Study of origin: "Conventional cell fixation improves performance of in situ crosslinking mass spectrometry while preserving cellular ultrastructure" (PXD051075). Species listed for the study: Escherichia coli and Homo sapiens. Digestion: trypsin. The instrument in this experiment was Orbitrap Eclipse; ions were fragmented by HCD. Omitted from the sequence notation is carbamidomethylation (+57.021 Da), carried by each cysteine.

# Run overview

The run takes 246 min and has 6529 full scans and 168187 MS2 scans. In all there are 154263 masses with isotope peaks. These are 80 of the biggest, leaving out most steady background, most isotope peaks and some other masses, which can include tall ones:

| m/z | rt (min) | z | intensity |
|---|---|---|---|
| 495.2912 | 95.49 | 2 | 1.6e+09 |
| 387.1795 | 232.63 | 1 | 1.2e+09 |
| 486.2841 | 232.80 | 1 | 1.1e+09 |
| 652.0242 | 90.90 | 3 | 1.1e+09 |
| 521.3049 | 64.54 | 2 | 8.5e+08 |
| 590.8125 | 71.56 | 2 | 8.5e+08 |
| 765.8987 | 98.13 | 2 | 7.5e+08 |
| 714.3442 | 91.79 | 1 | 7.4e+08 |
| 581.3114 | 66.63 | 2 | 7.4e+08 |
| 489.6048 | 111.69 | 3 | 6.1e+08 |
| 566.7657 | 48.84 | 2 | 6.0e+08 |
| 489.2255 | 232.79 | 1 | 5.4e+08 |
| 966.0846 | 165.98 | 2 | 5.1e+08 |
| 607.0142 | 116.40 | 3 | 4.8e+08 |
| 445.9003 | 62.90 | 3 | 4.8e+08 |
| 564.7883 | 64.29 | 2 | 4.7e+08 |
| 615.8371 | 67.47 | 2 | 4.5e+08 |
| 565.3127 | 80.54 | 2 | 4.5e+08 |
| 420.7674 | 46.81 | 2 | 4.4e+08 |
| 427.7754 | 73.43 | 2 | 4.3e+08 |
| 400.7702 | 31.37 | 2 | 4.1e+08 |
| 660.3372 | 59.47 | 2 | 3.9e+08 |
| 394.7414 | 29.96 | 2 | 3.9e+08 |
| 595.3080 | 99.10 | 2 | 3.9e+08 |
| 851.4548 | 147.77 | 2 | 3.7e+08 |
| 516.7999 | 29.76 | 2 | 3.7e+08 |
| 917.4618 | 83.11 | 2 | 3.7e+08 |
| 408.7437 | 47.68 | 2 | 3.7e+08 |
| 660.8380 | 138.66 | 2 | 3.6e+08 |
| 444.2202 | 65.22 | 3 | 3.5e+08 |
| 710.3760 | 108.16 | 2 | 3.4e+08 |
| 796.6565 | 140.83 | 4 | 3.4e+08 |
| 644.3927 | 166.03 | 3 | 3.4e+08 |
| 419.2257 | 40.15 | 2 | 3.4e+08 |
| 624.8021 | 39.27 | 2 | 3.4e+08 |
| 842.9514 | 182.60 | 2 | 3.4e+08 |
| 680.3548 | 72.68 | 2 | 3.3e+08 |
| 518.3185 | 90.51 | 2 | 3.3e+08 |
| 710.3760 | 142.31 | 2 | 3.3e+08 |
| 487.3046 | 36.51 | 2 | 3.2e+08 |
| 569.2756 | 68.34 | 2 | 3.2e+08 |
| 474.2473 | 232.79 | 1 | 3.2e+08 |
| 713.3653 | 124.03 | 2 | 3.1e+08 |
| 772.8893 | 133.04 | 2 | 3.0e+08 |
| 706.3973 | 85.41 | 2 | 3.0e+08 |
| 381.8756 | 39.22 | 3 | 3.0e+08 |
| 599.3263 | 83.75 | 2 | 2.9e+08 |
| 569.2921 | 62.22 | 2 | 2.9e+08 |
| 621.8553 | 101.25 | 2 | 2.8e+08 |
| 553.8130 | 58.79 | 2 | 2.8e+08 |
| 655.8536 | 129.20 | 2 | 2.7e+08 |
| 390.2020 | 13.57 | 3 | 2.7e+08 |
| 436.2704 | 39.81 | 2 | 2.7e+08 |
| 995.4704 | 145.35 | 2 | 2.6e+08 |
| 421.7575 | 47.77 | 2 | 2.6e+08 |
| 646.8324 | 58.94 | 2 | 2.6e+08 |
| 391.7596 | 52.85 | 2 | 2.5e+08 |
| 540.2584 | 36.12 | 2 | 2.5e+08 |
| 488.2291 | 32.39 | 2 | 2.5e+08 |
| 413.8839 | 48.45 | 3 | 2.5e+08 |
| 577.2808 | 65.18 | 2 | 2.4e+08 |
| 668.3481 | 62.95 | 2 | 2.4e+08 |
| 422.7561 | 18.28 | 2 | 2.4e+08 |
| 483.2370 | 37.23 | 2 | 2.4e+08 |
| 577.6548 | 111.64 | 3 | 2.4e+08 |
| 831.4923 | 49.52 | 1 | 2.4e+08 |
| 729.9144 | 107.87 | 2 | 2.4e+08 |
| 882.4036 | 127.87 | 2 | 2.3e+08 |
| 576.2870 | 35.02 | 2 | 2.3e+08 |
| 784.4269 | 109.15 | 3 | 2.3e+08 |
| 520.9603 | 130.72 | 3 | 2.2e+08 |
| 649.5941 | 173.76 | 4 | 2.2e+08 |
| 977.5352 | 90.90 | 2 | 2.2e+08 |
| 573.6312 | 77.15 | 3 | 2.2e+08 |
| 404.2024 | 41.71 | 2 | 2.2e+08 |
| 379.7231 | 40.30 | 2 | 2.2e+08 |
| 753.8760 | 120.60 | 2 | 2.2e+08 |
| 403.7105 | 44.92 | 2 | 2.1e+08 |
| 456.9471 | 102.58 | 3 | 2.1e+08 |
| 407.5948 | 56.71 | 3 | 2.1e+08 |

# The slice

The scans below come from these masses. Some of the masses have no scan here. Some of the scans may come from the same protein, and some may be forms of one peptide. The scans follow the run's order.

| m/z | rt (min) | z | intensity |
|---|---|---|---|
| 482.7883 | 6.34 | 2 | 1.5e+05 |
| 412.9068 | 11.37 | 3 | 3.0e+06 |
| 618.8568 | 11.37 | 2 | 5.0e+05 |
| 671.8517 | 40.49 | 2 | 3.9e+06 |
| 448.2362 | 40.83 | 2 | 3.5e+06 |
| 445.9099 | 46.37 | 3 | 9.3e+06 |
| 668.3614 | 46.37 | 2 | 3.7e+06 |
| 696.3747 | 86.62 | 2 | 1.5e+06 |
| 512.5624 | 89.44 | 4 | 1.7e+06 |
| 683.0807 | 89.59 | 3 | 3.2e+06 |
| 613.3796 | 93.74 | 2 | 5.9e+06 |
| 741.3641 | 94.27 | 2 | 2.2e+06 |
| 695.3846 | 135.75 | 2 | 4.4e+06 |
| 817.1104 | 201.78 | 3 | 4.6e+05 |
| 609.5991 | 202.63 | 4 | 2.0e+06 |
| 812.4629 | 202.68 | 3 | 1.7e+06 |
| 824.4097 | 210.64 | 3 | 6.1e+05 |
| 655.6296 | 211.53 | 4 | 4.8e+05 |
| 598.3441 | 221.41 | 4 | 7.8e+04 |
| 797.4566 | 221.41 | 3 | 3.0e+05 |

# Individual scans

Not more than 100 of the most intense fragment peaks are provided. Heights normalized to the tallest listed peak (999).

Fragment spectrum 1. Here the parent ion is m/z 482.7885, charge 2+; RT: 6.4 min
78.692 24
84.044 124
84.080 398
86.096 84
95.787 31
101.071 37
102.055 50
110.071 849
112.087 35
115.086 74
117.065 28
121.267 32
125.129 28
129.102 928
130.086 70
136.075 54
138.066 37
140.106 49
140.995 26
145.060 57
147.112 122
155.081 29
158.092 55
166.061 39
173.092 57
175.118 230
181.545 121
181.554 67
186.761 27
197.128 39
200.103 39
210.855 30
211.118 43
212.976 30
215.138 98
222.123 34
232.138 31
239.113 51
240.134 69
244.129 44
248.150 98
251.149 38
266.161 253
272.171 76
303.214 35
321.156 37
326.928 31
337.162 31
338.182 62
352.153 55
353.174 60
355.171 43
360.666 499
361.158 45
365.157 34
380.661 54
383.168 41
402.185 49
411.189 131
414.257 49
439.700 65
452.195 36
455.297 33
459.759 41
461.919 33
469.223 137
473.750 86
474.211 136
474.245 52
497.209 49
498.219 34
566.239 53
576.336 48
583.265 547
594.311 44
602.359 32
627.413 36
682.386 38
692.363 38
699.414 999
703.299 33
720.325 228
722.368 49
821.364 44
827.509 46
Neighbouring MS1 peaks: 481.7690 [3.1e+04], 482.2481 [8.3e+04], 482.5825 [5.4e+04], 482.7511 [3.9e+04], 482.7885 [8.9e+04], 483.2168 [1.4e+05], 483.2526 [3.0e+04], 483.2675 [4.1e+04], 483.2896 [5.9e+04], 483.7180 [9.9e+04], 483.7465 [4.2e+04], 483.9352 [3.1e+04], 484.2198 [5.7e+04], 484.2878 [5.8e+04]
Peak identities: 175.12 -> y1 +R, 232.14 -> y2 +G, 602.36 -> y5 +SVK(+56.03), 699.41 -> y6 +P, 827.51 -> y7 +K, 414.26 -> y7^2+, 266.16 -> b2 +HK, 158.09 -> y1-17, 682.39 -> y6-17, 248.15 -> b2-18, 84.08 -> imm K-17, 110.07 -> imm H, 112.09 -> imm R-17
Peptide call: HKPSVK(+56.03)GR
Probability correct: 85%

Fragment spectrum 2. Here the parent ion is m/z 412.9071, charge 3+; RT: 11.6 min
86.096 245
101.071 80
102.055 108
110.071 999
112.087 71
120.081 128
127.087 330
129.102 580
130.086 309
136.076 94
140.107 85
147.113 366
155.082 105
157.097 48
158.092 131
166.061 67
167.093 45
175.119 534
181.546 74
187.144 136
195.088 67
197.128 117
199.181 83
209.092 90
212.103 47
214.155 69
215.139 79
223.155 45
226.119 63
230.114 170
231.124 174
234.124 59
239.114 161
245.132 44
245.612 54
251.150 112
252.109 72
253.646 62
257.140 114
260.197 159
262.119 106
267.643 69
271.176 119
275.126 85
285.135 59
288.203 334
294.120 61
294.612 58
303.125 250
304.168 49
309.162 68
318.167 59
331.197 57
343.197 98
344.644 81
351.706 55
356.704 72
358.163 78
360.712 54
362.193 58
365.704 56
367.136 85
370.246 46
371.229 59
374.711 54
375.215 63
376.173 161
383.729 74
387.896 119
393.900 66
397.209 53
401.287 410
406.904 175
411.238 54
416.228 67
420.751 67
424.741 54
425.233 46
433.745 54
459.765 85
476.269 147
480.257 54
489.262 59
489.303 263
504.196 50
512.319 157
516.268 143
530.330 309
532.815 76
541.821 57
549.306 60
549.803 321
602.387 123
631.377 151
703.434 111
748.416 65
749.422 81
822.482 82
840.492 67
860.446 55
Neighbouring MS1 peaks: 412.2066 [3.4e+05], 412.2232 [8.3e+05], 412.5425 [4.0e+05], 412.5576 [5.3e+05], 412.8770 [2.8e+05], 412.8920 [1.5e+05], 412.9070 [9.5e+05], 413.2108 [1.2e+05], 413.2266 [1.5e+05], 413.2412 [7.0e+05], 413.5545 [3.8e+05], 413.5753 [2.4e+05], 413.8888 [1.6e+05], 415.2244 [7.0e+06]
Peak identities: 147.11 -> y1 +K, 260.20 -> y2 +I, 489.30 -> y4 +TQ, 602.39 -> y5 +L, 703.43 -> y6 +T, 840.49 -> y7 +H, 420.75 -> y7^2+, 541.82 -> y9^2+ +NK, 393.90 -> y10^3+ +P, 155.08 -> b2 +GP, 267.64 -> b5^2+ +NKH, 318.17 -> b6^2+ +T, 748.42 -> b7 +L, 374.71 -> b7^2+, 425.23 -> b8^2+ +T, 489.26 -> b9^2+ +Q, 129.10 -> y1-18, 130.09 -> y1-17, 370.25 -> y3-18, 371.23 -> y3-17, 822.48 -> y7-18, 532.82 -> y9-18^2+, 516.27 -> b5-18, 309.16 -> b6-18^2+, 365.70 -> b7-18^2+, 416.23 -> b8-18^2+, 480.26 -> b9-18^2+, 127.09 -> a2, 406.90 -> precursor-18^3+, 343.20 -> LTQ internal, 86.10 -> imm L/I, 101.07 -> imm Q, 110.07 -> imm H
Peptide call: GPNKHTLTQIK
Probability correct: 99%
Probable co-eluting peptide: THHNDTELIR (3+, m/z 412.54): 175.12 -> y1, 239.11 -> b2, 288.20 -> y2, 376.17 -> b3, 401.29 -> y3, 530.33 -> y4, 631.38 -> y5, 860.45 -> y7

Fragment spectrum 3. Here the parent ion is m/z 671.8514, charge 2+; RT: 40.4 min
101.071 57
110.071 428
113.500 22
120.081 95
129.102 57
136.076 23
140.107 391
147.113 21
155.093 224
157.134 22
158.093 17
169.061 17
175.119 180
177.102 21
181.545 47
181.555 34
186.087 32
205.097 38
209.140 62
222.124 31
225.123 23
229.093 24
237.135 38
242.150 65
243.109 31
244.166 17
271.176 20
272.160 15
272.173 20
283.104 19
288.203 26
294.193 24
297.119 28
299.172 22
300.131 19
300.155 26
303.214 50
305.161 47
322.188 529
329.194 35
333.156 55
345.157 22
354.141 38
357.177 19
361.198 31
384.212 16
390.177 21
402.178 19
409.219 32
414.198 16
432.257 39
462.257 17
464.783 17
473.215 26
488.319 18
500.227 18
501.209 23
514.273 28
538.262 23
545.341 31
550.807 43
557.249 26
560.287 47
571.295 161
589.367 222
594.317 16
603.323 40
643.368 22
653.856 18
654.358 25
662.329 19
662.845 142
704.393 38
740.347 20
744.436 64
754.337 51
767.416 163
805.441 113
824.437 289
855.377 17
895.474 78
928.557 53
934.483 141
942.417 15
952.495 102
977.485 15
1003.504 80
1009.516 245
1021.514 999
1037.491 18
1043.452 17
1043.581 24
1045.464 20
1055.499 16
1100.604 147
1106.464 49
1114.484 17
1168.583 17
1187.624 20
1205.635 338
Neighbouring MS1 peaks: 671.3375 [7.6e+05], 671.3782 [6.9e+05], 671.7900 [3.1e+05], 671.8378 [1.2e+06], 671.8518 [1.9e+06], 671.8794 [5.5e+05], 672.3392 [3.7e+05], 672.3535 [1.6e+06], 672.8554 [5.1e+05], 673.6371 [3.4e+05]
Peak identities: 175.12 -> y1 +R, 288.20 -> y2 +I, 488.32 -> y4 +SL, 589.37 -> y5 +T, 704.39 -> y6 +D, 805.44 -> y7 +T, 934.48 -> y8 +E, 1021.51 -> y9 +S, 1205.64 -> y10 +K(+56.03), 603.32 -> y10^2+, 322.19 -> b2 +HK(+56.03), 409.22 -> b3 +S, 538.26 -> b4 +E, 754.34 -> b6 +TD, 855.38 -> b7 +T, 942.42 -> b8 +S, 1055.50 -> b9 +L, 1168.58 -> b10 +I, 158.09 -> y1-17, 271.18 -> y2-17, 1003.50 -> y9-18, 1187.62 -> y10-18, 594.32 -> y10-18^2+, 305.16 -> b2-17, 1037.49 -> b9-18, 294.19 -> a2, 662.85 -> precursor-18^2+, 244.17 -> K(+56.03)S-28 internal, 272.16 -> K(+56.03)S internal, 110.07 -> imm H
Peptide call: HK(+56.03)SETDTSLIR
Probability correct: 90%

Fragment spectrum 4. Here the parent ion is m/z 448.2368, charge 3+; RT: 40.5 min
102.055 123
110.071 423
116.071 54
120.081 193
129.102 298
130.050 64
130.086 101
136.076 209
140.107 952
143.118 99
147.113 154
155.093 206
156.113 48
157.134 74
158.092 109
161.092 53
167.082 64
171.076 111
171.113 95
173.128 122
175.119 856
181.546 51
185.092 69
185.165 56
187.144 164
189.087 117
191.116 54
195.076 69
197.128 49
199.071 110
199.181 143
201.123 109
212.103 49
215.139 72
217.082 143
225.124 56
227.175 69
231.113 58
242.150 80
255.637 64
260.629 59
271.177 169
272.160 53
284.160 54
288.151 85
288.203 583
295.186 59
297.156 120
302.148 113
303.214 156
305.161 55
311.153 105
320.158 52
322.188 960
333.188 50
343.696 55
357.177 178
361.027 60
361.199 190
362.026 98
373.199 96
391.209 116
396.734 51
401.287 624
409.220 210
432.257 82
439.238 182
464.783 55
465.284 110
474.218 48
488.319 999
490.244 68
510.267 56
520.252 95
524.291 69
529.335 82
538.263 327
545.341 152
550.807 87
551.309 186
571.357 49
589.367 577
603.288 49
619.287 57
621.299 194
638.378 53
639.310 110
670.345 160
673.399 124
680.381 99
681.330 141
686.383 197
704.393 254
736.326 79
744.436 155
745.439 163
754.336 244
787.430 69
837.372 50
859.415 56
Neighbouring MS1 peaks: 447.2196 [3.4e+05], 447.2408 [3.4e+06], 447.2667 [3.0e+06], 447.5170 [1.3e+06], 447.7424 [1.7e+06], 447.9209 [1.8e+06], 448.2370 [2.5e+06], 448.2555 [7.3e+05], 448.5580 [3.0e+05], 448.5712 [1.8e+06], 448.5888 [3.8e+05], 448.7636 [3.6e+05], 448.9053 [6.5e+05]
The same neutral mass as scan 3, at another charge and at about the same time. Shared peaks include that scan's b3, b4, b6, y1, y2, y4, y5 and y6.
Peak identities: 175.12 -> y1 +R, 288.20 -> y2 +I, 401.29 -> y3 +L, 488.32 -> y4 +S, 589.37 -> y5 +T, 295.19 -> y5^2+, 704.39 -> y6 +D, 322.19 -> b2 +HK(+56.03), 409.22 -> b3 +S, 538.26 -> b4 +E, 639.31 -> b5 +T, 320.16 -> b5^2+, 754.34 -> b6 +D, 158.09 -> y1-17, 271.18 -> y2-17, 571.36 -> y5-18, 686.38 -> y6-18, 343.70 -> y6-18^2+, 787.43 -> y7-18, 305.16 -> b2-17, 391.21 -> b3-18, 520.25 -> b4-18, 260.63 -> b4-18^2+, 621.30 -> b5-18, 311.15 -> b5-18^2+, 736.33 -> b6-18, 837.37 -> b7-18, 510.27 -> a4, 161.09 -> TS-28 internal, 171.08 -> TS-18 internal, 173.13 -> SL-28 internal, 189.09 -> TS internal, 199.07 -> SE-18 internal, 199.18 -> LI-28 internal, 201.12 -> SL internal, 217.08 -> SE internal, 227.18 -> LI internal, 272.16 -> K(+56.03)S internal, 102.06 -> imm E, 110.07 -> imm H
Peptide call: HK(+56.03)SETDTSLIR
Probability correct: 90%

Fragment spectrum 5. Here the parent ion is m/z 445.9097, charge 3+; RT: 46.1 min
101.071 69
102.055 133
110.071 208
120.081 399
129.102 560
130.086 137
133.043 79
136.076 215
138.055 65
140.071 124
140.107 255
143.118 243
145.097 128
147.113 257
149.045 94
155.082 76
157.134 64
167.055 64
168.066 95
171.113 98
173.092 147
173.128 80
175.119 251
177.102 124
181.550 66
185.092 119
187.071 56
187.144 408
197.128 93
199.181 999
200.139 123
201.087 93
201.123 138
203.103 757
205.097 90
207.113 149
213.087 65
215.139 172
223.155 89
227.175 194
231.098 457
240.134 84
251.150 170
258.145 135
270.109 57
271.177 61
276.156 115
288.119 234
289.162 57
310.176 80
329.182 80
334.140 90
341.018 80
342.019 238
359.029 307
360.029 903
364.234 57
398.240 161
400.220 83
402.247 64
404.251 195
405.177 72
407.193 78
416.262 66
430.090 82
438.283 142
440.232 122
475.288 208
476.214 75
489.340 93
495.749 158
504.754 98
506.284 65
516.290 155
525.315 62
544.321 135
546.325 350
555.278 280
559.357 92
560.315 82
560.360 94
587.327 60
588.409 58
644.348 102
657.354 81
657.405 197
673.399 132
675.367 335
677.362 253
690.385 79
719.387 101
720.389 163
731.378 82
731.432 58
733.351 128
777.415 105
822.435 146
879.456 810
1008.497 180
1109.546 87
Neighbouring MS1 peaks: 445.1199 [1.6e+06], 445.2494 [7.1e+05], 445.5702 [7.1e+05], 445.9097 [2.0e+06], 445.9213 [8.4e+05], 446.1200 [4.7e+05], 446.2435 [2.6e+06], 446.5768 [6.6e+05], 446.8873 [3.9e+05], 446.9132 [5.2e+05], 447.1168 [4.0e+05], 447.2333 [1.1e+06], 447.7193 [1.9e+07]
Peak identities: 147.11 -> y1 +K, 276.16 -> y2 +E, 404.25 -> y3 +K, 475.29 -> y4 +A, 546.33 -> y5 +A, 675.37 -> y6 +E, 822.44 -> y7 +F, 879.46 -> y8 +G, 440.23 -> y8^2+, 1008.50 -> y9 +E, 504.75 -> y9^2+, 1109.55 -> y10 +T, 555.28 -> y10^2+, 227.18 -> b2 +II, 129.10 -> y1-18, 130.09 -> y1-17, 258.15 -> y2-18, 657.35 -> y6-18, 329.18 -> y6-18^2+, 495.75 -> y9-18^2+, 199.18 -> a2, 270.11 -> TEG-18 internal, 271.18 -> AAK internal, 288.12 -> TEG internal, 334.14 -> EGF internal, 400.22 -> EAAK internal, 405.18 -> GFEA internal, 102.06 -> imm E, 120.08 -> imm F
Peptide call: IITEGFEAAKEK
Probability correct: 99%

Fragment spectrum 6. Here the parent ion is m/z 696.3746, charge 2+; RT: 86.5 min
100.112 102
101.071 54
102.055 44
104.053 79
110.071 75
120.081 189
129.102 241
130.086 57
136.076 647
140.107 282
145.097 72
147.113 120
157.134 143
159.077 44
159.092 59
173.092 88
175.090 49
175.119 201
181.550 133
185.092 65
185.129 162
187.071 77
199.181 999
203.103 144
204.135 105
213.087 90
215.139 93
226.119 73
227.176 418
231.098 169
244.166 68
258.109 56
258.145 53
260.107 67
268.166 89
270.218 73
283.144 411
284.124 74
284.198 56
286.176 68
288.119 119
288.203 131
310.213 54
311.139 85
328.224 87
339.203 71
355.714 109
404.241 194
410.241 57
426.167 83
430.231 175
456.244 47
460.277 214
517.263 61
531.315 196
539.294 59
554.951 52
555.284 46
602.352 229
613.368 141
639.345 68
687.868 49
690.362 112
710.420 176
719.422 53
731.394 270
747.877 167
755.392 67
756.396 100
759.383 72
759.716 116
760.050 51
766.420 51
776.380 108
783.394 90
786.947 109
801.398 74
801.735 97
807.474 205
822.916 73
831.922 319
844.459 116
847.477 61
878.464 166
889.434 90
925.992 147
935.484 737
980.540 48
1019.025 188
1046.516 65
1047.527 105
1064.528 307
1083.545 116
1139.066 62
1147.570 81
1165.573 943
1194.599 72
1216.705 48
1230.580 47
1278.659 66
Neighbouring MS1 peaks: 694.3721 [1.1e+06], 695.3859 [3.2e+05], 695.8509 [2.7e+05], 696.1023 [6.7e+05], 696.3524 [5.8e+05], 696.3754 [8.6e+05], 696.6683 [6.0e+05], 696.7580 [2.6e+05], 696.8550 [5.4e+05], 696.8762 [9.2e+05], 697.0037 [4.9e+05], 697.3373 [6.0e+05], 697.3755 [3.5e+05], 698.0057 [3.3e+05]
Relative to scan 5, this peptide measures about 56.03 Da heavier. Shared peaks include scan 5's b2 and y1. Moved by the same mass: that scan's y3 to 460.28, y4 to 531.32, y5 to 602.35, y6 to 731.39, y7 to 878.46.
Peak identities: 147.11 -> y1 +K, 460.28 -> y3 +K(+56.03)E, 531.32 -> y4 +A, 602.35 -> y5 +A, 731.39 -> y6 +E, 878.46 -> y7 +F, 935.48 -> y8 +G, 1064.53 -> y9 +E, 1165.57 -> y10 +T, 1278.66 -> y11 +I, 227.18 -> b2 +II, 328.22 -> b3 +T, 129.10 -> y1-18, 130.09 -> y1-17, 258.15 -> y2-18, 1046.52 -> y9-18, 1147.57 -> y10-18, 310.21 -> b3-18, 199.18 -> a2, 687.87 -> precursor-17^2+, 288.12 -> TEG internal, 456.24 -> EAAK(+56.03) internal, 102.06 -> imm E, 120.08 -> imm F
Peptide call: IITEGFEAAK(+56.03)EK
Probability correct: 90%

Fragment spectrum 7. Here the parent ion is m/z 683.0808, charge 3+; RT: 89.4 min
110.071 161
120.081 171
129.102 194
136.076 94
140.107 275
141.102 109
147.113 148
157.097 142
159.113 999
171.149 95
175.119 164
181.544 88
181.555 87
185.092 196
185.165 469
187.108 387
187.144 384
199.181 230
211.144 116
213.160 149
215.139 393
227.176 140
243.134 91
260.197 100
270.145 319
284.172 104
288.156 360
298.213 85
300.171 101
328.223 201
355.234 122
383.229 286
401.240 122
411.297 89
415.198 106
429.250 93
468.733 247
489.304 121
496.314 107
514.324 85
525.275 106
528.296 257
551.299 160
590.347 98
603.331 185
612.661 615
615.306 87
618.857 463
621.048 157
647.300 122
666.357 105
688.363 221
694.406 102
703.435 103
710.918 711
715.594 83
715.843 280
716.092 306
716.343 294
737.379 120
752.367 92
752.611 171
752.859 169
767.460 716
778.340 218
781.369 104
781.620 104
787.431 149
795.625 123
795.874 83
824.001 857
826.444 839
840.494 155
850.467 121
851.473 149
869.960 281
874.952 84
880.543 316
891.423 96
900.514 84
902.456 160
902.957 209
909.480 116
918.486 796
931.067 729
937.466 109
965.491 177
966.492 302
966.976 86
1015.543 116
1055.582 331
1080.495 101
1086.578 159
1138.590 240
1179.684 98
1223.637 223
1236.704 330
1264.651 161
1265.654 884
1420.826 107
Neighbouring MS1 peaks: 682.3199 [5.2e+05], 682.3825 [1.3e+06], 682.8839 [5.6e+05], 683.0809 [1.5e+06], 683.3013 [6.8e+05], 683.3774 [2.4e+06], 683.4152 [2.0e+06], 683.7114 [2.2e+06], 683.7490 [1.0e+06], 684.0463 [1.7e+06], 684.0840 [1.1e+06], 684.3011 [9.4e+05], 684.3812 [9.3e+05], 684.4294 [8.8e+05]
Relative to scan 2, the neutral mass is about 810.52 Da heavier. Recurring here: that scan's y1, y2, y4, y6 and y7.
Peak identities: 147.11 -> y1 +K, 260.20 -> y2 +I, 489.30 -> y4 +TQ, 703.44 -> y6 +TL, 840.49 -> y7 +H, 1179.68 -> y10 +PNK, 590.35 -> y10^2+, 1236.70 -> y11 +G, 618.86 -> y11^2+, 1420.83 -> y12 +K(+56.03), 710.92 -> y12^2+, 767.46 -> y13^2+ +I, 824.00 -> y14^2+ +L, 880.54 -> y15^2+ +L, 931.07 -> y16^2+ +T, 621.05 -> y16^3+, 187.11 -> b2 +SV, 288.16 -> b3 +T, 401.24 -> b4 +L, 514.32 -> b5 +L, 129.10 -> y1-18, 270.15 -> b3-18, 383.23 -> b4-18, 496.31 -> b5-18, 159.11 -> a2, 328.22 -> TLL internal, 355.23 -> IK(+56.03)G internal, 411.30 -> LIK(+56.03) internal, 110.07 -> imm H
Peptide call: SVTLLIK(+56.03)GPNKHTLTQIK
Probability correct: 90%

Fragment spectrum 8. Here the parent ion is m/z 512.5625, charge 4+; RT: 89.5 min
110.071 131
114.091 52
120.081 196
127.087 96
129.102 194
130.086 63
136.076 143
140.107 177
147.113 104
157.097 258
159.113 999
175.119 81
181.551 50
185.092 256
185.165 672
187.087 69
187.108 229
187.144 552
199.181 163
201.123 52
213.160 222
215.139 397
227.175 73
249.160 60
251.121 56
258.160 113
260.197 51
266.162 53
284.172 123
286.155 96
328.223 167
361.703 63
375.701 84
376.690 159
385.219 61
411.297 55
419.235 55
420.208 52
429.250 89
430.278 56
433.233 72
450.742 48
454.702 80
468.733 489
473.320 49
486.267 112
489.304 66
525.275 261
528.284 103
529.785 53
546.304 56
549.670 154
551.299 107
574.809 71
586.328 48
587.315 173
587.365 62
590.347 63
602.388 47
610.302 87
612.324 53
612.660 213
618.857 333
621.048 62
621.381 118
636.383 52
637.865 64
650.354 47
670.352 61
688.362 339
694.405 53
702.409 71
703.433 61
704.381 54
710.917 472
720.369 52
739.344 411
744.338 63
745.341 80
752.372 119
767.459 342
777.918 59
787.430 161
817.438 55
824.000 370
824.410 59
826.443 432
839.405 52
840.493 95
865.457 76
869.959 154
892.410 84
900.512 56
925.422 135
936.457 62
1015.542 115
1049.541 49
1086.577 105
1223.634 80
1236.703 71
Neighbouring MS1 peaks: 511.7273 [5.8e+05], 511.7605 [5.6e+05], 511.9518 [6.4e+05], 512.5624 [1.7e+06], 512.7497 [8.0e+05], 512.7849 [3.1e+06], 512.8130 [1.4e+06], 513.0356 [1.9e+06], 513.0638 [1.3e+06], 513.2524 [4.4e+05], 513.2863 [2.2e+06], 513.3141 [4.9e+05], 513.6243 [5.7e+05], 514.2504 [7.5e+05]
The same neutral mass as scan 7, at another charge and at about the same time. Recurring here: scan 7's y7, y10^2+, y11, y11^2+, y12^2+, y13^2+, y14^2+ and y16^3+.
Peak identities: 147.11 -> y1 +K, 260.20 -> y2 +I, 489.30 -> y4 +TQ, 602.39 -> y5 +L, 703.43 -> y6 +T, 840.49 -> y7 +H, 590.35 -> y10^2+ +PNK, 1236.70 -> y11 +G, 618.86 -> y11^2+, 710.92 -> y12^2+ +K(+56.03), 767.46 -> y13^2+ +I, 824.00 -> y14^2+ +L, 549.67 -> y14^3+, 587.37 -> y15^3+ +L, 621.05 -> y16^3+ +T, 187.11 -> b2 +SV, 129.10 -> y1-18, 130.09 -> y1-17, 702.41 -> y12-17^2+, 159.11 -> a2, 328.22 -> TLL internal, 411.30 -> LIK(+56.03) internal, 110.07 -> imm H, 621.38 -> y16^3+ isotope
Peptide call: SVTLLIK(+56.03)GPNKHTLTQIK
Probability correct: 90%

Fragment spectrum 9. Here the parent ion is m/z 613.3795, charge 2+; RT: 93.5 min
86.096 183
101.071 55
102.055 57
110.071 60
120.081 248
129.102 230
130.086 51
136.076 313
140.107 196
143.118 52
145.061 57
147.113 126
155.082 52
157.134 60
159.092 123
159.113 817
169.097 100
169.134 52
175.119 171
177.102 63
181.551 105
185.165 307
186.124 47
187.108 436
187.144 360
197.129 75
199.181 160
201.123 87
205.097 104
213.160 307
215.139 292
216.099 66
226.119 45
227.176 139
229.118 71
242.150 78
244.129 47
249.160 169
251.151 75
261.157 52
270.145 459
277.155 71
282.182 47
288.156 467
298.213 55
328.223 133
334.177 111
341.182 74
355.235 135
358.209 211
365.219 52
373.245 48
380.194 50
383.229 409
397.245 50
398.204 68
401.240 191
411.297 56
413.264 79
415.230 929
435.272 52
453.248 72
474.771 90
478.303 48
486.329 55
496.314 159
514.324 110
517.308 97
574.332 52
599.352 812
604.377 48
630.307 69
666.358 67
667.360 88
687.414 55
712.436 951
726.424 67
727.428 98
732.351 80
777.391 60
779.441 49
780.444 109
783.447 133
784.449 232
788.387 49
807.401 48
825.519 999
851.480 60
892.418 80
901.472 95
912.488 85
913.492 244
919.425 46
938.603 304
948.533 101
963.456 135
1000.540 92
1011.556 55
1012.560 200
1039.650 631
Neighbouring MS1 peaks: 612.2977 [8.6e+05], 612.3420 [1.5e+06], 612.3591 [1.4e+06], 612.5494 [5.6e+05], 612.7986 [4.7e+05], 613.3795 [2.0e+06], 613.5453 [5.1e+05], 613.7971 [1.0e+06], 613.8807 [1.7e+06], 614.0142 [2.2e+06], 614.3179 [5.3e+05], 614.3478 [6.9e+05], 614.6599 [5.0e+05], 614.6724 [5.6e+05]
Compared with scan 7, the neutral mass is about 821.48 Da lighter. Shared peaks include scan 7's b2, b3, b4, b5 and y1. Moved by the same mass, divided by the ion's charge: that scan's y10 to 358.21 (y3 here), y11 to 415.23 (y4 here), y12 to 599.35 (y5 here), y14^2+ to 413.26 (y7^2+ here).
Peak identities: 147.11 -> y1 +K, 261.16 -> y2 +N, 358.21 -> y3 +P, 415.23 -> y4 +G, 599.35 -> y5 +K(+56.03), 712.44 -> y6 +I, 825.52 -> y7 +L, 413.26 -> y7^2+, 938.60 -> y8 +L, 1039.65 -> y9 +T, 187.11 -> b2 +SV, 288.16 -> b3 +T, 401.24 -> b4 +L, 514.32 -> b5 +L, 129.10 -> y1-18, 130.09 -> y1-17, 244.13 -> y2-17, 341.18 -> y3-17, 398.20 -> y4-17, 169.10 -> b2-18, 270.15 -> b3-18, 383.23 -> b4-18, 496.31 -> b5-18, 159.11 -> a2, 373.25 -> a4, 486.33 -> a5, 604.38 -> precursor-18^2+, 155.08 -> GP internal, 187.14 -> TL-28 internal, 197.13 -> TL-18 internal, 199.18 -> LL-28 internal, 201.12 -> VT internal, 215.14 -> TL internal, 227.18 -> LL internal, 242.15 -> K(+56.03)G internal, 298.21 -> IK(+56.03) internal, 328.22 -> TLL internal, 355.24 -> IK(+56.03)G internal, 411.30 -> LIK(+56.03) internal, 453.25 -> K(+56.03)GPN internal, 86.10 -> imm L/I
Peptide call: SVTLLIK(+56.03)GPNK
Probability correct: 90%

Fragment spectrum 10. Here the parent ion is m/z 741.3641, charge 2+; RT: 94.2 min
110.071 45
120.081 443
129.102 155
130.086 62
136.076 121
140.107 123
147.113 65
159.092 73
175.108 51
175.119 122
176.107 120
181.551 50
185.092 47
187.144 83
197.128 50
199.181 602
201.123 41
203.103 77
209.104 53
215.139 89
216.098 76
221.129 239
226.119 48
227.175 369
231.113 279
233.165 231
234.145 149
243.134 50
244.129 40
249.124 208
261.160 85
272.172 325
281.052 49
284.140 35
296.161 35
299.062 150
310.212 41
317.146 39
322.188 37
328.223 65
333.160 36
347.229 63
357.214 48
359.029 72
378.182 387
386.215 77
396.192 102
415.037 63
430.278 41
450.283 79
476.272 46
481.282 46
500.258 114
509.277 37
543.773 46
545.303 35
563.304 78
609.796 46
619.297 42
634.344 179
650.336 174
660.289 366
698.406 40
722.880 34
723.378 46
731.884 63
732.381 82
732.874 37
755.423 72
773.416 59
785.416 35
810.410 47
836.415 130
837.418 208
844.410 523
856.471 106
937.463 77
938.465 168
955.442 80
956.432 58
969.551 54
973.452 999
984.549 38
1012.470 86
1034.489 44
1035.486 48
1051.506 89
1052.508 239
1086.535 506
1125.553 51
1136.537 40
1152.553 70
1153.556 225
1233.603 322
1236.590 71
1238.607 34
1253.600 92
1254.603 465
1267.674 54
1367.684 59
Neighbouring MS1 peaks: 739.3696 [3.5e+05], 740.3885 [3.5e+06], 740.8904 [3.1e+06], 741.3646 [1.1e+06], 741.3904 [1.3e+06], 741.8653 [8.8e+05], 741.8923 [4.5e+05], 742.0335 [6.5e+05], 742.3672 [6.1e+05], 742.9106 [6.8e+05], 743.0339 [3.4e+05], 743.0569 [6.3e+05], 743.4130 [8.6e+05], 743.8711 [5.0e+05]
Peak identities: 175.12 -> y1 +R, 272.17 -> y2 +P, 386.22 -> y3 +N, 500.26 -> y4 +N, 660.29 -> y5 +C, 844.41 -> y6 +K(+56.03), 973.45 -> y7 +E, 1086.54 -> y8 +I, 543.77 -> y8^2+, 1233.60 -> y9 +F, 249.12 -> b2 +FT, 396.19 -> b3 +F, 509.28 -> b4 +I, 955.44 -> y7-18, 956.43 -> y7-17, 231.11 -> b2-18, 378.18 -> b3-18, 221.13 -> a2, 481.28 -> a4, 215.14 -> IE-28 internal, 233.17 -> FI-28 internal, 243.13 -> IE internal, 261.16 -> FI internal, 120.08 -> imm F
Peptide call: FTFIEK(+56.03)CNNPR
Probability correct: 90%

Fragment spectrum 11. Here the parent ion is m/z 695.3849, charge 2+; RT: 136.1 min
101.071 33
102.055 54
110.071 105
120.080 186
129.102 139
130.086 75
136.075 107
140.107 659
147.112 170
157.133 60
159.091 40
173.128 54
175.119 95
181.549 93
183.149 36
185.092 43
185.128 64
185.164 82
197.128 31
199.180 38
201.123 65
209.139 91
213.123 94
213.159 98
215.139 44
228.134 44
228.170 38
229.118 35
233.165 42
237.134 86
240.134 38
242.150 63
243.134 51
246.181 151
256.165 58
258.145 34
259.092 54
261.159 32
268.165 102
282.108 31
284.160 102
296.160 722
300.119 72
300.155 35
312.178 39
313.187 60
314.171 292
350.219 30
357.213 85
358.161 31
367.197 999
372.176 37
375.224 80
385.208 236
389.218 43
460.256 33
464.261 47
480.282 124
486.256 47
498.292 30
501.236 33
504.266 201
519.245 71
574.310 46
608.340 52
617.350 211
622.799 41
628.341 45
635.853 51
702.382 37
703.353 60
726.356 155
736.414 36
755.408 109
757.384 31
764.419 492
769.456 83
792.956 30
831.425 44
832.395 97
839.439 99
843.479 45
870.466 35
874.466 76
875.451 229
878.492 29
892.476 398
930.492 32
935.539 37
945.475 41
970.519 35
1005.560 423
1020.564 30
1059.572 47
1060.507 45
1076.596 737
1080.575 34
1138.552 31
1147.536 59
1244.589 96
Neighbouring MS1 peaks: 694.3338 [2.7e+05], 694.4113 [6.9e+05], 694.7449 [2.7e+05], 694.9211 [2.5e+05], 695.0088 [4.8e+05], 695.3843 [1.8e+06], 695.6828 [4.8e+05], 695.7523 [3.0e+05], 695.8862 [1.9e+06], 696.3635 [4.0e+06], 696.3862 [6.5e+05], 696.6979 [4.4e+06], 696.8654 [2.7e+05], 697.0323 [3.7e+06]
Peak identities: 147.11 -> y1 +K, 246.18 -> y2 +V, 375.22 -> y3 +E, 504.27 -> y4 +E, 617.35 -> y5 +L, 764.42 -> y6 +F, 892.48 -> y7 +Q, 1005.56 -> y8 +L, 1076.60 -> y9 +A, 314.17 -> b2 +EK(+56.03), 385.21 -> b3 +A, 498.29 -> b4 +L, 129.10 -> y1-18, 130.09 -> y1-17, 228.17 -> y2-18, 486.26 -> y4-18, 874.47 -> y7-18, 875.45 -> y7-17, 1059.57 -> y9-17, 296.16 -> b2-18, 367.20 -> b3-18, 480.28 -> b4-18, 608.34 -> b5-18, 755.41 -> b6-18, 102.06 -> a1, 357.21 -> a3, 157.13 -> AL-28 internal, 185.13 -> AL internal, 201.12 -> EV-28 internal, 215.14 -> LE-28 internal, 229.12 -> EV internal, 233.17 -> FL-28 internal, 242.15 -> LQ internal, 243.13 -> LE internal, 256.17 -> K(+56.03)A internal, 259.09 -> EE internal, 261.16 -> FL internal, 313.19 -> ALQ internal, 358.16 -> EEV internal, 372.18 -> LEE internal, 389.22 -> LQF internal, 460.26 -> ALQF internal, 519.25 -> FLEE internal, 101.07 -> imm Q, 120.08 -> imm F
Peptide call: EK(+56.03)ALQFLEEVK
Probability correct: 90%

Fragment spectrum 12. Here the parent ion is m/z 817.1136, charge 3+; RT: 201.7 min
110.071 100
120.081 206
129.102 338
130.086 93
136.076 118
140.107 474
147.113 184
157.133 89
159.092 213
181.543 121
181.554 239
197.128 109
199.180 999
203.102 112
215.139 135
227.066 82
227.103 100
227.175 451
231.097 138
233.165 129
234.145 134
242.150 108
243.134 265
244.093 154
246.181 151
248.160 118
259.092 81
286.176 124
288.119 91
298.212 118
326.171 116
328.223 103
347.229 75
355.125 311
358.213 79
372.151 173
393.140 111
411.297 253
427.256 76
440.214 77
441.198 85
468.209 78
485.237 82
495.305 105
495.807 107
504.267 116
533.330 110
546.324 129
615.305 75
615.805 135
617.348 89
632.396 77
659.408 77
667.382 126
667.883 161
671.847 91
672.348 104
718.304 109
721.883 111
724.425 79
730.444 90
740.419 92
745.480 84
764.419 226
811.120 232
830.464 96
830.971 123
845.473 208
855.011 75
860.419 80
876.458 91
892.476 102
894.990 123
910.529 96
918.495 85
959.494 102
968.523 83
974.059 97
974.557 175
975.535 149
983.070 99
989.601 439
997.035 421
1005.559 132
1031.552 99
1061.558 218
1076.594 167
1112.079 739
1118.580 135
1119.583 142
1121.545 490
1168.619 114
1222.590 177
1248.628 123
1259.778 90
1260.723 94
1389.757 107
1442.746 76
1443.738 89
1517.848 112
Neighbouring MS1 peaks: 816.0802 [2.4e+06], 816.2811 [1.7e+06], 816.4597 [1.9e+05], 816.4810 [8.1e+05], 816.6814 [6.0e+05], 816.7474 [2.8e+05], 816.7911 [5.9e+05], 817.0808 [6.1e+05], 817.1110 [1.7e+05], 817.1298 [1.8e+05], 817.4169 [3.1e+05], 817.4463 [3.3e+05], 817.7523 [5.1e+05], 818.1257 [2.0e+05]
Against scan 6, the neutral mass is about 1057.58 Da heavier. The peaks in common include that scan's b2, b3 and y1. Moved by the same mass: that scan's y3 to 1517.85 (y12 here).
Peak identities: 147.11 -> y1 +K, 246.18 -> y2 +V, 504.27 -> y4 +EE, 617.35 -> y5 +L, 764.42 -> y6 +F, 892.48 -> y7 +Q, 1005.56 -> y8 +L, 1076.59 -> y9 +A, 1260.72 -> y10 +K(+56.03), 1389.76 -> y11 +E, 1517.85 -> y12 +K, 830.46 -> y14^2+ +AA, 894.99 -> y15^2+ +E, 968.52 -> y16^2+ +F, 997.04 -> y17^2+ +G, 1061.56 -> y18^2+ +E, 1112.08 -> y19^2+ +T, 1168.62 -> y20^2+ +I, 227.18 -> b2 +II, 328.22 -> b3 +T, 129.10 -> y1-18, 130.09 -> y1-17, 199.18 -> a2, 288.12 -> TEG internal, 120.08 -> imm F, 830.97 -> y14^2+ isotope
Peptide call: IITEGFEAAKEK(+56.03)ALQFLEEVK
Probability correct: 90%

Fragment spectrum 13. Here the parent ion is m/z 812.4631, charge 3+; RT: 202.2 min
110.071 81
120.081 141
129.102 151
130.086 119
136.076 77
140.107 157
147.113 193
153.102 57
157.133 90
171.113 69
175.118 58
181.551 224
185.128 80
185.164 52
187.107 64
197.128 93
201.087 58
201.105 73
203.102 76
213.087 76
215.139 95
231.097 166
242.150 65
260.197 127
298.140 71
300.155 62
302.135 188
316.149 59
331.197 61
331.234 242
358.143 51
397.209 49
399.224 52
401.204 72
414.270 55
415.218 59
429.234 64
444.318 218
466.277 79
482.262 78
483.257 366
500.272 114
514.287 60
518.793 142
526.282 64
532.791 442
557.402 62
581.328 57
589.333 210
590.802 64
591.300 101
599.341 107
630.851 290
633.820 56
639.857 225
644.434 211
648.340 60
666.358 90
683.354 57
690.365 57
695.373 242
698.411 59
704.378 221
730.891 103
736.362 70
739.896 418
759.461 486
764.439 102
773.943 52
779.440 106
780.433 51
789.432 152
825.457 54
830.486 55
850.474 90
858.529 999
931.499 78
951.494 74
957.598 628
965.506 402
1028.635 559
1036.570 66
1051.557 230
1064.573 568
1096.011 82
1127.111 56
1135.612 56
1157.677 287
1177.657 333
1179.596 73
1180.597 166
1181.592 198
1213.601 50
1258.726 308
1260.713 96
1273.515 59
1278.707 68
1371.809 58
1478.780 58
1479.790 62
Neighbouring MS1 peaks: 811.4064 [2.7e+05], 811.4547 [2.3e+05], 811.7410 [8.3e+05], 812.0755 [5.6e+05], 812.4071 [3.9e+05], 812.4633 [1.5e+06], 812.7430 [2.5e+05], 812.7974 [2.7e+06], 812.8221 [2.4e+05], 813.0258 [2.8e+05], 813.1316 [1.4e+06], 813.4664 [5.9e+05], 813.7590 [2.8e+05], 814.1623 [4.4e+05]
Peak identities: 147.11 -> y1 +K, 260.20 -> y2 +I, 331.23 -> y3 +A, 444.32 -> y4 +L, 557.40 -> y5 +I, 644.43 -> y6 +S, 759.46 -> y7 +D, 858.53 -> y8 +V, 957.60 -> y9 +V, 1028.64 -> y10 +A, 1157.68 -> y11 +E, 1258.73 -> y12 +T, 1371.81 -> y13 +L, 466.28 -> b4, 666.36 -> b6 +AE, 779.44 -> b7 +L, 850.47 -> b8 +A, 965.51 -> b9 +D, 483.26 -> b9^2+, 1064.57 -> b10 +V, 532.79 -> b10^2+, 1177.66 -> b11 +L, 589.33 -> b11^2+, 1278.71 -> b12 +T, 639.86 -> b12^2+, 704.38 -> b13^2+ +E, 1478.78 -> b14 +A, 739.90 -> b14^2+, 789.43 -> b15^2+ +V, 129.10 -> y1-18, 130.09 -> y1-17, 648.34 -> b6-18, 630.85 -> b12-18^2+, 695.37 -> b13-18^2+, 730.89 -> b14-18^2+, 157.13 -> LA-28 internal, 171.11 -> AV internal, 185.13 -> LA internal, 197.13 -> LT-18 internal, 201.09 -> AE internal, 203.10 -> TE-28 internal, 213.09 -> TE-18 internal, 215.14 -> LT internal, 231.10 -> TE internal, 298.14 -> DSI-18 internal, 300.16 -> LAD internal, 302.14 -> TEA internal, 316.15 -> DSI internal, 399.22 -> LADV internal, 401.20 -> TEAV internal, 415.22 -> LTEA internal, 429.23 -> DVLT internal, 110.07 -> imm H, 1479.79 -> b14 isotope
Peptide call: TKVHAELADVLTEAVVDSILAIK
Probability correct: 99%

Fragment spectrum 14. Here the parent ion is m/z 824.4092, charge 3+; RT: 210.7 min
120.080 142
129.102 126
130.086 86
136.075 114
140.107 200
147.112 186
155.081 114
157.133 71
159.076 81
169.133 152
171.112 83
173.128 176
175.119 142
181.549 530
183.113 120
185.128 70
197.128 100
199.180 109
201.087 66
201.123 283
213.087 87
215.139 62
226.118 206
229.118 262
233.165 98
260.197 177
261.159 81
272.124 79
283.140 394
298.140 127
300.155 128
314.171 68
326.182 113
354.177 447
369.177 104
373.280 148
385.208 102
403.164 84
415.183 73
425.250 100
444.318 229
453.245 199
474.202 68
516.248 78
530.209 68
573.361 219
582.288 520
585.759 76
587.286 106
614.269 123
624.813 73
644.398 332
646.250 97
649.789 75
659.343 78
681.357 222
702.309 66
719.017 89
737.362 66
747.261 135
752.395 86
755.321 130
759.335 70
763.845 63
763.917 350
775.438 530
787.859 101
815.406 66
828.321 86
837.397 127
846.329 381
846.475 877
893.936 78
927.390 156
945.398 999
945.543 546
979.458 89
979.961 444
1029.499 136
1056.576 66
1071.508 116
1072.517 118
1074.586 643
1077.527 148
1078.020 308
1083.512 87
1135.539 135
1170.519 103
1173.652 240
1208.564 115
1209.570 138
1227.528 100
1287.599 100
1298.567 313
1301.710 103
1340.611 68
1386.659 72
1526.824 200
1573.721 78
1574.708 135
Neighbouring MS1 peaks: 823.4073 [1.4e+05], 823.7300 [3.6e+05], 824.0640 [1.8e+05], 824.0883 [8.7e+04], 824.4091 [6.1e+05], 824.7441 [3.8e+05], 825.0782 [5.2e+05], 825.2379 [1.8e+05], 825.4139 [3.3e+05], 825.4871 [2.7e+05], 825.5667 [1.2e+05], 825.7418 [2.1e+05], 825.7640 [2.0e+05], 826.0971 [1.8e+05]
Peak identities: 147.11 -> y1 +K, 260.20 -> y2 +I, 373.28 -> y3 +L, 444.32 -> y4 +A, 573.36 -> y5 +E, 644.40 -> y6 +A, 775.44 -> y7 +M, 846.48 -> y8 +A, 945.54 -> y9 +V, 1074.59 -> y10 +E, 1173.65 -> y11 +V, 1301.71 -> y13 +GA, 1526.82 -> y16 +PGA, 763.92 -> y16^2+, 300.16 -> b3 +N(+0.98)AI, 415.18 -> b4 +D, 530.21 -> b5 +D, 747.26 -> b7 +GC, 846.33 -> b8 +V, 945.40 -> b9 +V, 1170.52 -> b12 +PGA, 1227.53 -> b13 +G, 1298.57 -> b14 +A, 129.10 -> y1-18, 130.09 -> y1-17, 1056.58 -> y10-18, 1077.53 -> y22-18^2+, 1078.02 -> y22-17^2+, 828.32 -> b8-18, 927.39 -> b9-18, 159.08 -> a2, 155.08 -> PG internal, 157.13 -> AI-28 internal, 169.13 -> VP-28 internal, 171.11 -> AV internal, 185.13 -> AI internal, 197.13 -> VP internal, 201.09 -> AE internal, 201.12 -> ID-28 internal, 226.12 -> PGA internal, 229.12 -> ID internal, 272.12 -> AEA internal, 283.14 -> PGAG internal, 314.17 -> EAL internal, 354.18 -> PGAGA internal, 385.21 -> AEAL internal, 403.16 -> AMAE internal, 453.25 -> PGAGAV internal
Peptide call: N(+0.98)AIDDGCVVPGAGAVEVAMAEALIK
Probability correct: 98%

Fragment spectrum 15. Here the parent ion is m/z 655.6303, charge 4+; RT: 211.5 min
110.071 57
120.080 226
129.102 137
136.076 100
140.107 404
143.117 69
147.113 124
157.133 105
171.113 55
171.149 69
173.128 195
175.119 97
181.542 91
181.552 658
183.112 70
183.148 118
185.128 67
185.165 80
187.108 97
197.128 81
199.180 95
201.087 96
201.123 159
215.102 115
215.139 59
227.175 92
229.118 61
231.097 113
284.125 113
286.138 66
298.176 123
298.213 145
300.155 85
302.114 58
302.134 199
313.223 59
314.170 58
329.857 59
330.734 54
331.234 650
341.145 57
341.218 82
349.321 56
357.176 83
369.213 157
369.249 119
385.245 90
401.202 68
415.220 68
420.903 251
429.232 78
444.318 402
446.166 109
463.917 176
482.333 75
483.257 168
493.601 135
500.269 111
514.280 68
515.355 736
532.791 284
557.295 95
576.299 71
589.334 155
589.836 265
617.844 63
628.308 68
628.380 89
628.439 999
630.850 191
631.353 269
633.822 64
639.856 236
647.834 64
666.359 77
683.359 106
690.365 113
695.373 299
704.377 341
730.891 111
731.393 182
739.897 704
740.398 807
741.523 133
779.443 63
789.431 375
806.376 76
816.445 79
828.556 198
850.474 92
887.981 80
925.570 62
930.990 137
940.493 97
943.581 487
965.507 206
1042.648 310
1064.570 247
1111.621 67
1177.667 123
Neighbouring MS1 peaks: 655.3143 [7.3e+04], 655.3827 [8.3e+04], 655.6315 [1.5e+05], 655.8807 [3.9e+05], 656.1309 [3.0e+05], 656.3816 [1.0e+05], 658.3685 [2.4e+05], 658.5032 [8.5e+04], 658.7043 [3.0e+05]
Against scan 13, this peptide measures about 184.12 Da heavier. Shared peaks include scan 13's b10^2+, b11, b11^2+, b12^2+, b13^2+, b14^2+, b15^2+ and y1. Shifted by that mass: scan 13's y2 to 444.32 (y3 here), y3 to 515.36 (y4 here), y4 to 628.44 (y5 here), y5 to 741.52 (y6 here), y6 to 828.56 (y7 here).
Peak identities: 147.11 -> y1 +K, 331.23 -> y2 +K(+56.03), 444.32 -> y3 +I, 515.36 -> y4 +A, 628.44 -> y5 +L, 741.52 -> y6 +I, 828.56 -> y7 +S, 943.58 -> y8 +D, 1042.65 -> y9 +V, 666.36 -> b6, 779.44 -> b7 +L, 850.47 -> b8 +A, 965.51 -> b9 +D, 483.26 -> b9^2+, 1064.57 -> b10 +V, 532.79 -> b10^2+, 1177.67 -> b11 +L, 589.33 -> b11^2+, 639.86 -> b12^2+ +T, 704.38 -> b13^2+ +E, 739.90 -> b14^2+ +A, 493.60 -> b14^3+, 789.43 -> b15^2+ +V, 129.10 -> y1-18, 313.22 -> y2-18, 925.57 -> y8-18, 630.85 -> b12-18^2+, 695.37 -> b13-18^2+, 730.89 -> b14-18^2+, 930.99 -> b18-18^2+, 143.12 -> AV-28 internal, 157.13 -> LA-28 internal, 171.11 -> AV internal, 173.13 -> SI-28 internal, 183.11 -> SI-18 internal, 185.13 -> LA internal, 187.11 -> DV-28 internal, 197.13 -> LT-18 internal, 199.18 -> IL-28 internal, 201.09 -> AE internal, 201.12 -> SI internal, 215.10 -> DV internal, 215.14 -> LT internal, 227.18 -> IL internal, 231.10 -> TE internal, 284.13 -> TEA-18 internal, 286.14 -> ADV internal, 298.21 -> IK(+56.03) internal, 300.16 -> LAD internal, 302.13 -> TEA internal, 314.17 -> AEL internal, 369.25 -> AIK(+56.03) internal, 385.25 -> SILA internal, 401.20 -> TEAV internal, 415.22 -> LTEA internal, 429.23 -> DVLT internal, 482.33 -> LAIK(+56.03) internal, 110.07 -> imm H, 631.35 -> b12-18^2+ isotope, 731.39 -> b14-18^2+ isotope, 740.40 -> b14^2+ isotope
Peptide call: TKVHAELADVLTEAVVDSILAIK(+56.03)K
Probability correct: 90%

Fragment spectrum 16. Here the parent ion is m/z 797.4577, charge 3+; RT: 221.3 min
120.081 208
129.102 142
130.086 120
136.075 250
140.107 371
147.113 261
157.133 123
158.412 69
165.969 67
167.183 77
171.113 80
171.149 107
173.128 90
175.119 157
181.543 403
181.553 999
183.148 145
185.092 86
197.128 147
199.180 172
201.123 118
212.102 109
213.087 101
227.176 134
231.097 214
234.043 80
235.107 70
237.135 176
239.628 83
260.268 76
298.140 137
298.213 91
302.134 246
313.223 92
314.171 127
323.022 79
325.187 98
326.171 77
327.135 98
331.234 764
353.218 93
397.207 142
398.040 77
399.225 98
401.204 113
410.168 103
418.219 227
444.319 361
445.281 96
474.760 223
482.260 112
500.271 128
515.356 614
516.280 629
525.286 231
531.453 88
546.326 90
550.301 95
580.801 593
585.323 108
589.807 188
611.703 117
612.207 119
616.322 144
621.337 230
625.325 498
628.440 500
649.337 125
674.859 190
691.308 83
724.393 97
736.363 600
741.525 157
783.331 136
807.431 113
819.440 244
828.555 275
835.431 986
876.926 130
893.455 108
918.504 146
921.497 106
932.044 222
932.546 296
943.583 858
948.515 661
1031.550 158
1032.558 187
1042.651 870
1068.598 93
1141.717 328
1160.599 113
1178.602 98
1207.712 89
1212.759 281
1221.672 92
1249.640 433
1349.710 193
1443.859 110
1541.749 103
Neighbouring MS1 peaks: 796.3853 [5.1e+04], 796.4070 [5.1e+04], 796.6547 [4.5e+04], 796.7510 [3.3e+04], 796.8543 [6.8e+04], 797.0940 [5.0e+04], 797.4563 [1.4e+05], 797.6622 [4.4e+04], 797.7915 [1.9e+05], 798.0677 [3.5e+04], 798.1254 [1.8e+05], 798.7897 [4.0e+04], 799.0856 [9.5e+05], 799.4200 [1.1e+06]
Against scan 15, this peptide measures about 229.14 Da lighter. Shared peaks include that scan's y2, y3, y4, y5, y6, y7, y8 and y9. Moved by the same mass, divided by the ion's charge: scan 15's b7 to 550.30 (b5 here), b8 to 621.34 (b6 here), b9 to 736.36 (b7 here), b10 to 835.43 (b8 here), b10^2+ to 418.22 (b8^2+ here).
Peak identities: 147.11 -> y1 +K, 331.23 -> y2 +K(+56.03), 444.32 -> y3 +I, 515.36 -> y4 +A, 628.44 -> y5 +L, 741.53 -> y6 +I, 828.56 -> y7 +S, 943.58 -> y8 +D, 1042.65 -> y9 +V, 1141.72 -> y10 +V, 1212.76 -> y11 +A, 237.14 -> b2 +VH, 550.30 -> b5 +AEL, 621.34 -> b6 +A, 736.36 -> b7 +D, 835.43 -> b8 +V, 418.22 -> b8^2+, 948.52 -> b9 +L, 474.76 -> b9^2+, 525.29 -> b10^2+ +T, 1178.60 -> b11 +E, 589.81 -> b11^2+, 1249.64 -> b12 +A, 625.33 -> b12^2+, 674.86 -> b13^2+ +V, 724.39 -> b14^2+ +V, 129.10 -> y1-18, 130.09 -> y1-17, 313.22 -> y2-18, 1031.55 -> b10-18, 516.28 -> b10-18^2+, 1160.60 -> b11-18, 580.80 -> b11-18^2+, 616.32 -> b12-18^2+, 807.43 -> a8, 171.11 -> AV internal, 173.13 -> SI-28 internal, 199.18 -> IL-28 internal, 201.12 -> SI internal, 213.09 -> TE-18 internal, 227.18 -> IL internal, 231.10 -> TE internal, 298.21 -> IK(+56.03) internal, 302.13 -> TEA internal, 314.17 -> AEL internal, 399.23 -> LADV internal, 401.20 -> TEAV internal, 1032.56 -> b10-18 isotope
Peptide call: VHAELADVLTEAVVDSILAIK(+56.03)K
Probability correct: 90%

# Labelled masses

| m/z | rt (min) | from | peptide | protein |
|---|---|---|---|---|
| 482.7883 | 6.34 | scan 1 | HKPSVK(+56.03)GR | CCT6A |
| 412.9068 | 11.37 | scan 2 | GPNKHTLTQIK | CCT6A |
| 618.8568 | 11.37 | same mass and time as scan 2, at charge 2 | GPNKHTLTQIK | CCT6A |
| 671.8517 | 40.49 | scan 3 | HK(+56.03)SETDTSLIR | CCT6A |
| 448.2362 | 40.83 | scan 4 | HK(+56.03)SETDTSLIR | CCT6A |
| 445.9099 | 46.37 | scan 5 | IITEGFEAAKEK | CCT6A |
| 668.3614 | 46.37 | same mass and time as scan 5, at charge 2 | IITEGFEAAKEK | CCT6A |
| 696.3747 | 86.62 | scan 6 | IITEGFEAAK(+56.03)EK | CCT6A |
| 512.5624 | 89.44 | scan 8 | SVTLLIK(+56.03)GPNKHTLTQIK | CCT6A |
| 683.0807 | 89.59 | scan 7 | SVTLLIK(+56.03)GPNKHTLTQIK | CCT6A |
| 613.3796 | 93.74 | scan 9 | SVTLLIK(+56.03)GPNK | CCT6A |
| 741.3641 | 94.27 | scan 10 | FTFIEK(+56.03)CNNPR | CCT6A |
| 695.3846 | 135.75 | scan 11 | EK(+56.03)ALQFLEEVK | CCT6A |
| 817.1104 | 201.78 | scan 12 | IITEGFEAAKEK(+56.03)ALQFLEEVK | CCT6A |
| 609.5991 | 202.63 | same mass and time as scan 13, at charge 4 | TKVHAELADVLTEAVVDSILAIK | CCT6A |
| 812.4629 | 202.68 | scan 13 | TKVHAELADVLTEAVVDSILAIK | CCT6A |
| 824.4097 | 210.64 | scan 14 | N(+0.98)AIDDGCVVPGAGAVEVAMAEALIK | CCT6A |
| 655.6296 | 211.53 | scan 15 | TKVHAELADVLTEAVVDSILAIK(+56.03)K | CCT6A |
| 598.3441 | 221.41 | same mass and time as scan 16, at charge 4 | VHAELADVLTEAVVDSILAIK(+56.03)K | CCT6A |
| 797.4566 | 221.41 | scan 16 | VHAELADVLTEAVVDSILAIK(+56.03)K | CCT6A |

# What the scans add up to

- Scans 1, 2, 3, 4, 5, 6, 7, 8, 9, 10, 11, 12, 13, 14, 15 and 16: 13 peptides of T-complex protein 1 subunit zeta (CCT6A, P40227). These scans cover residues 118-138, 158-181, 198-208, 360-388 and 400-432 of its 531 residues.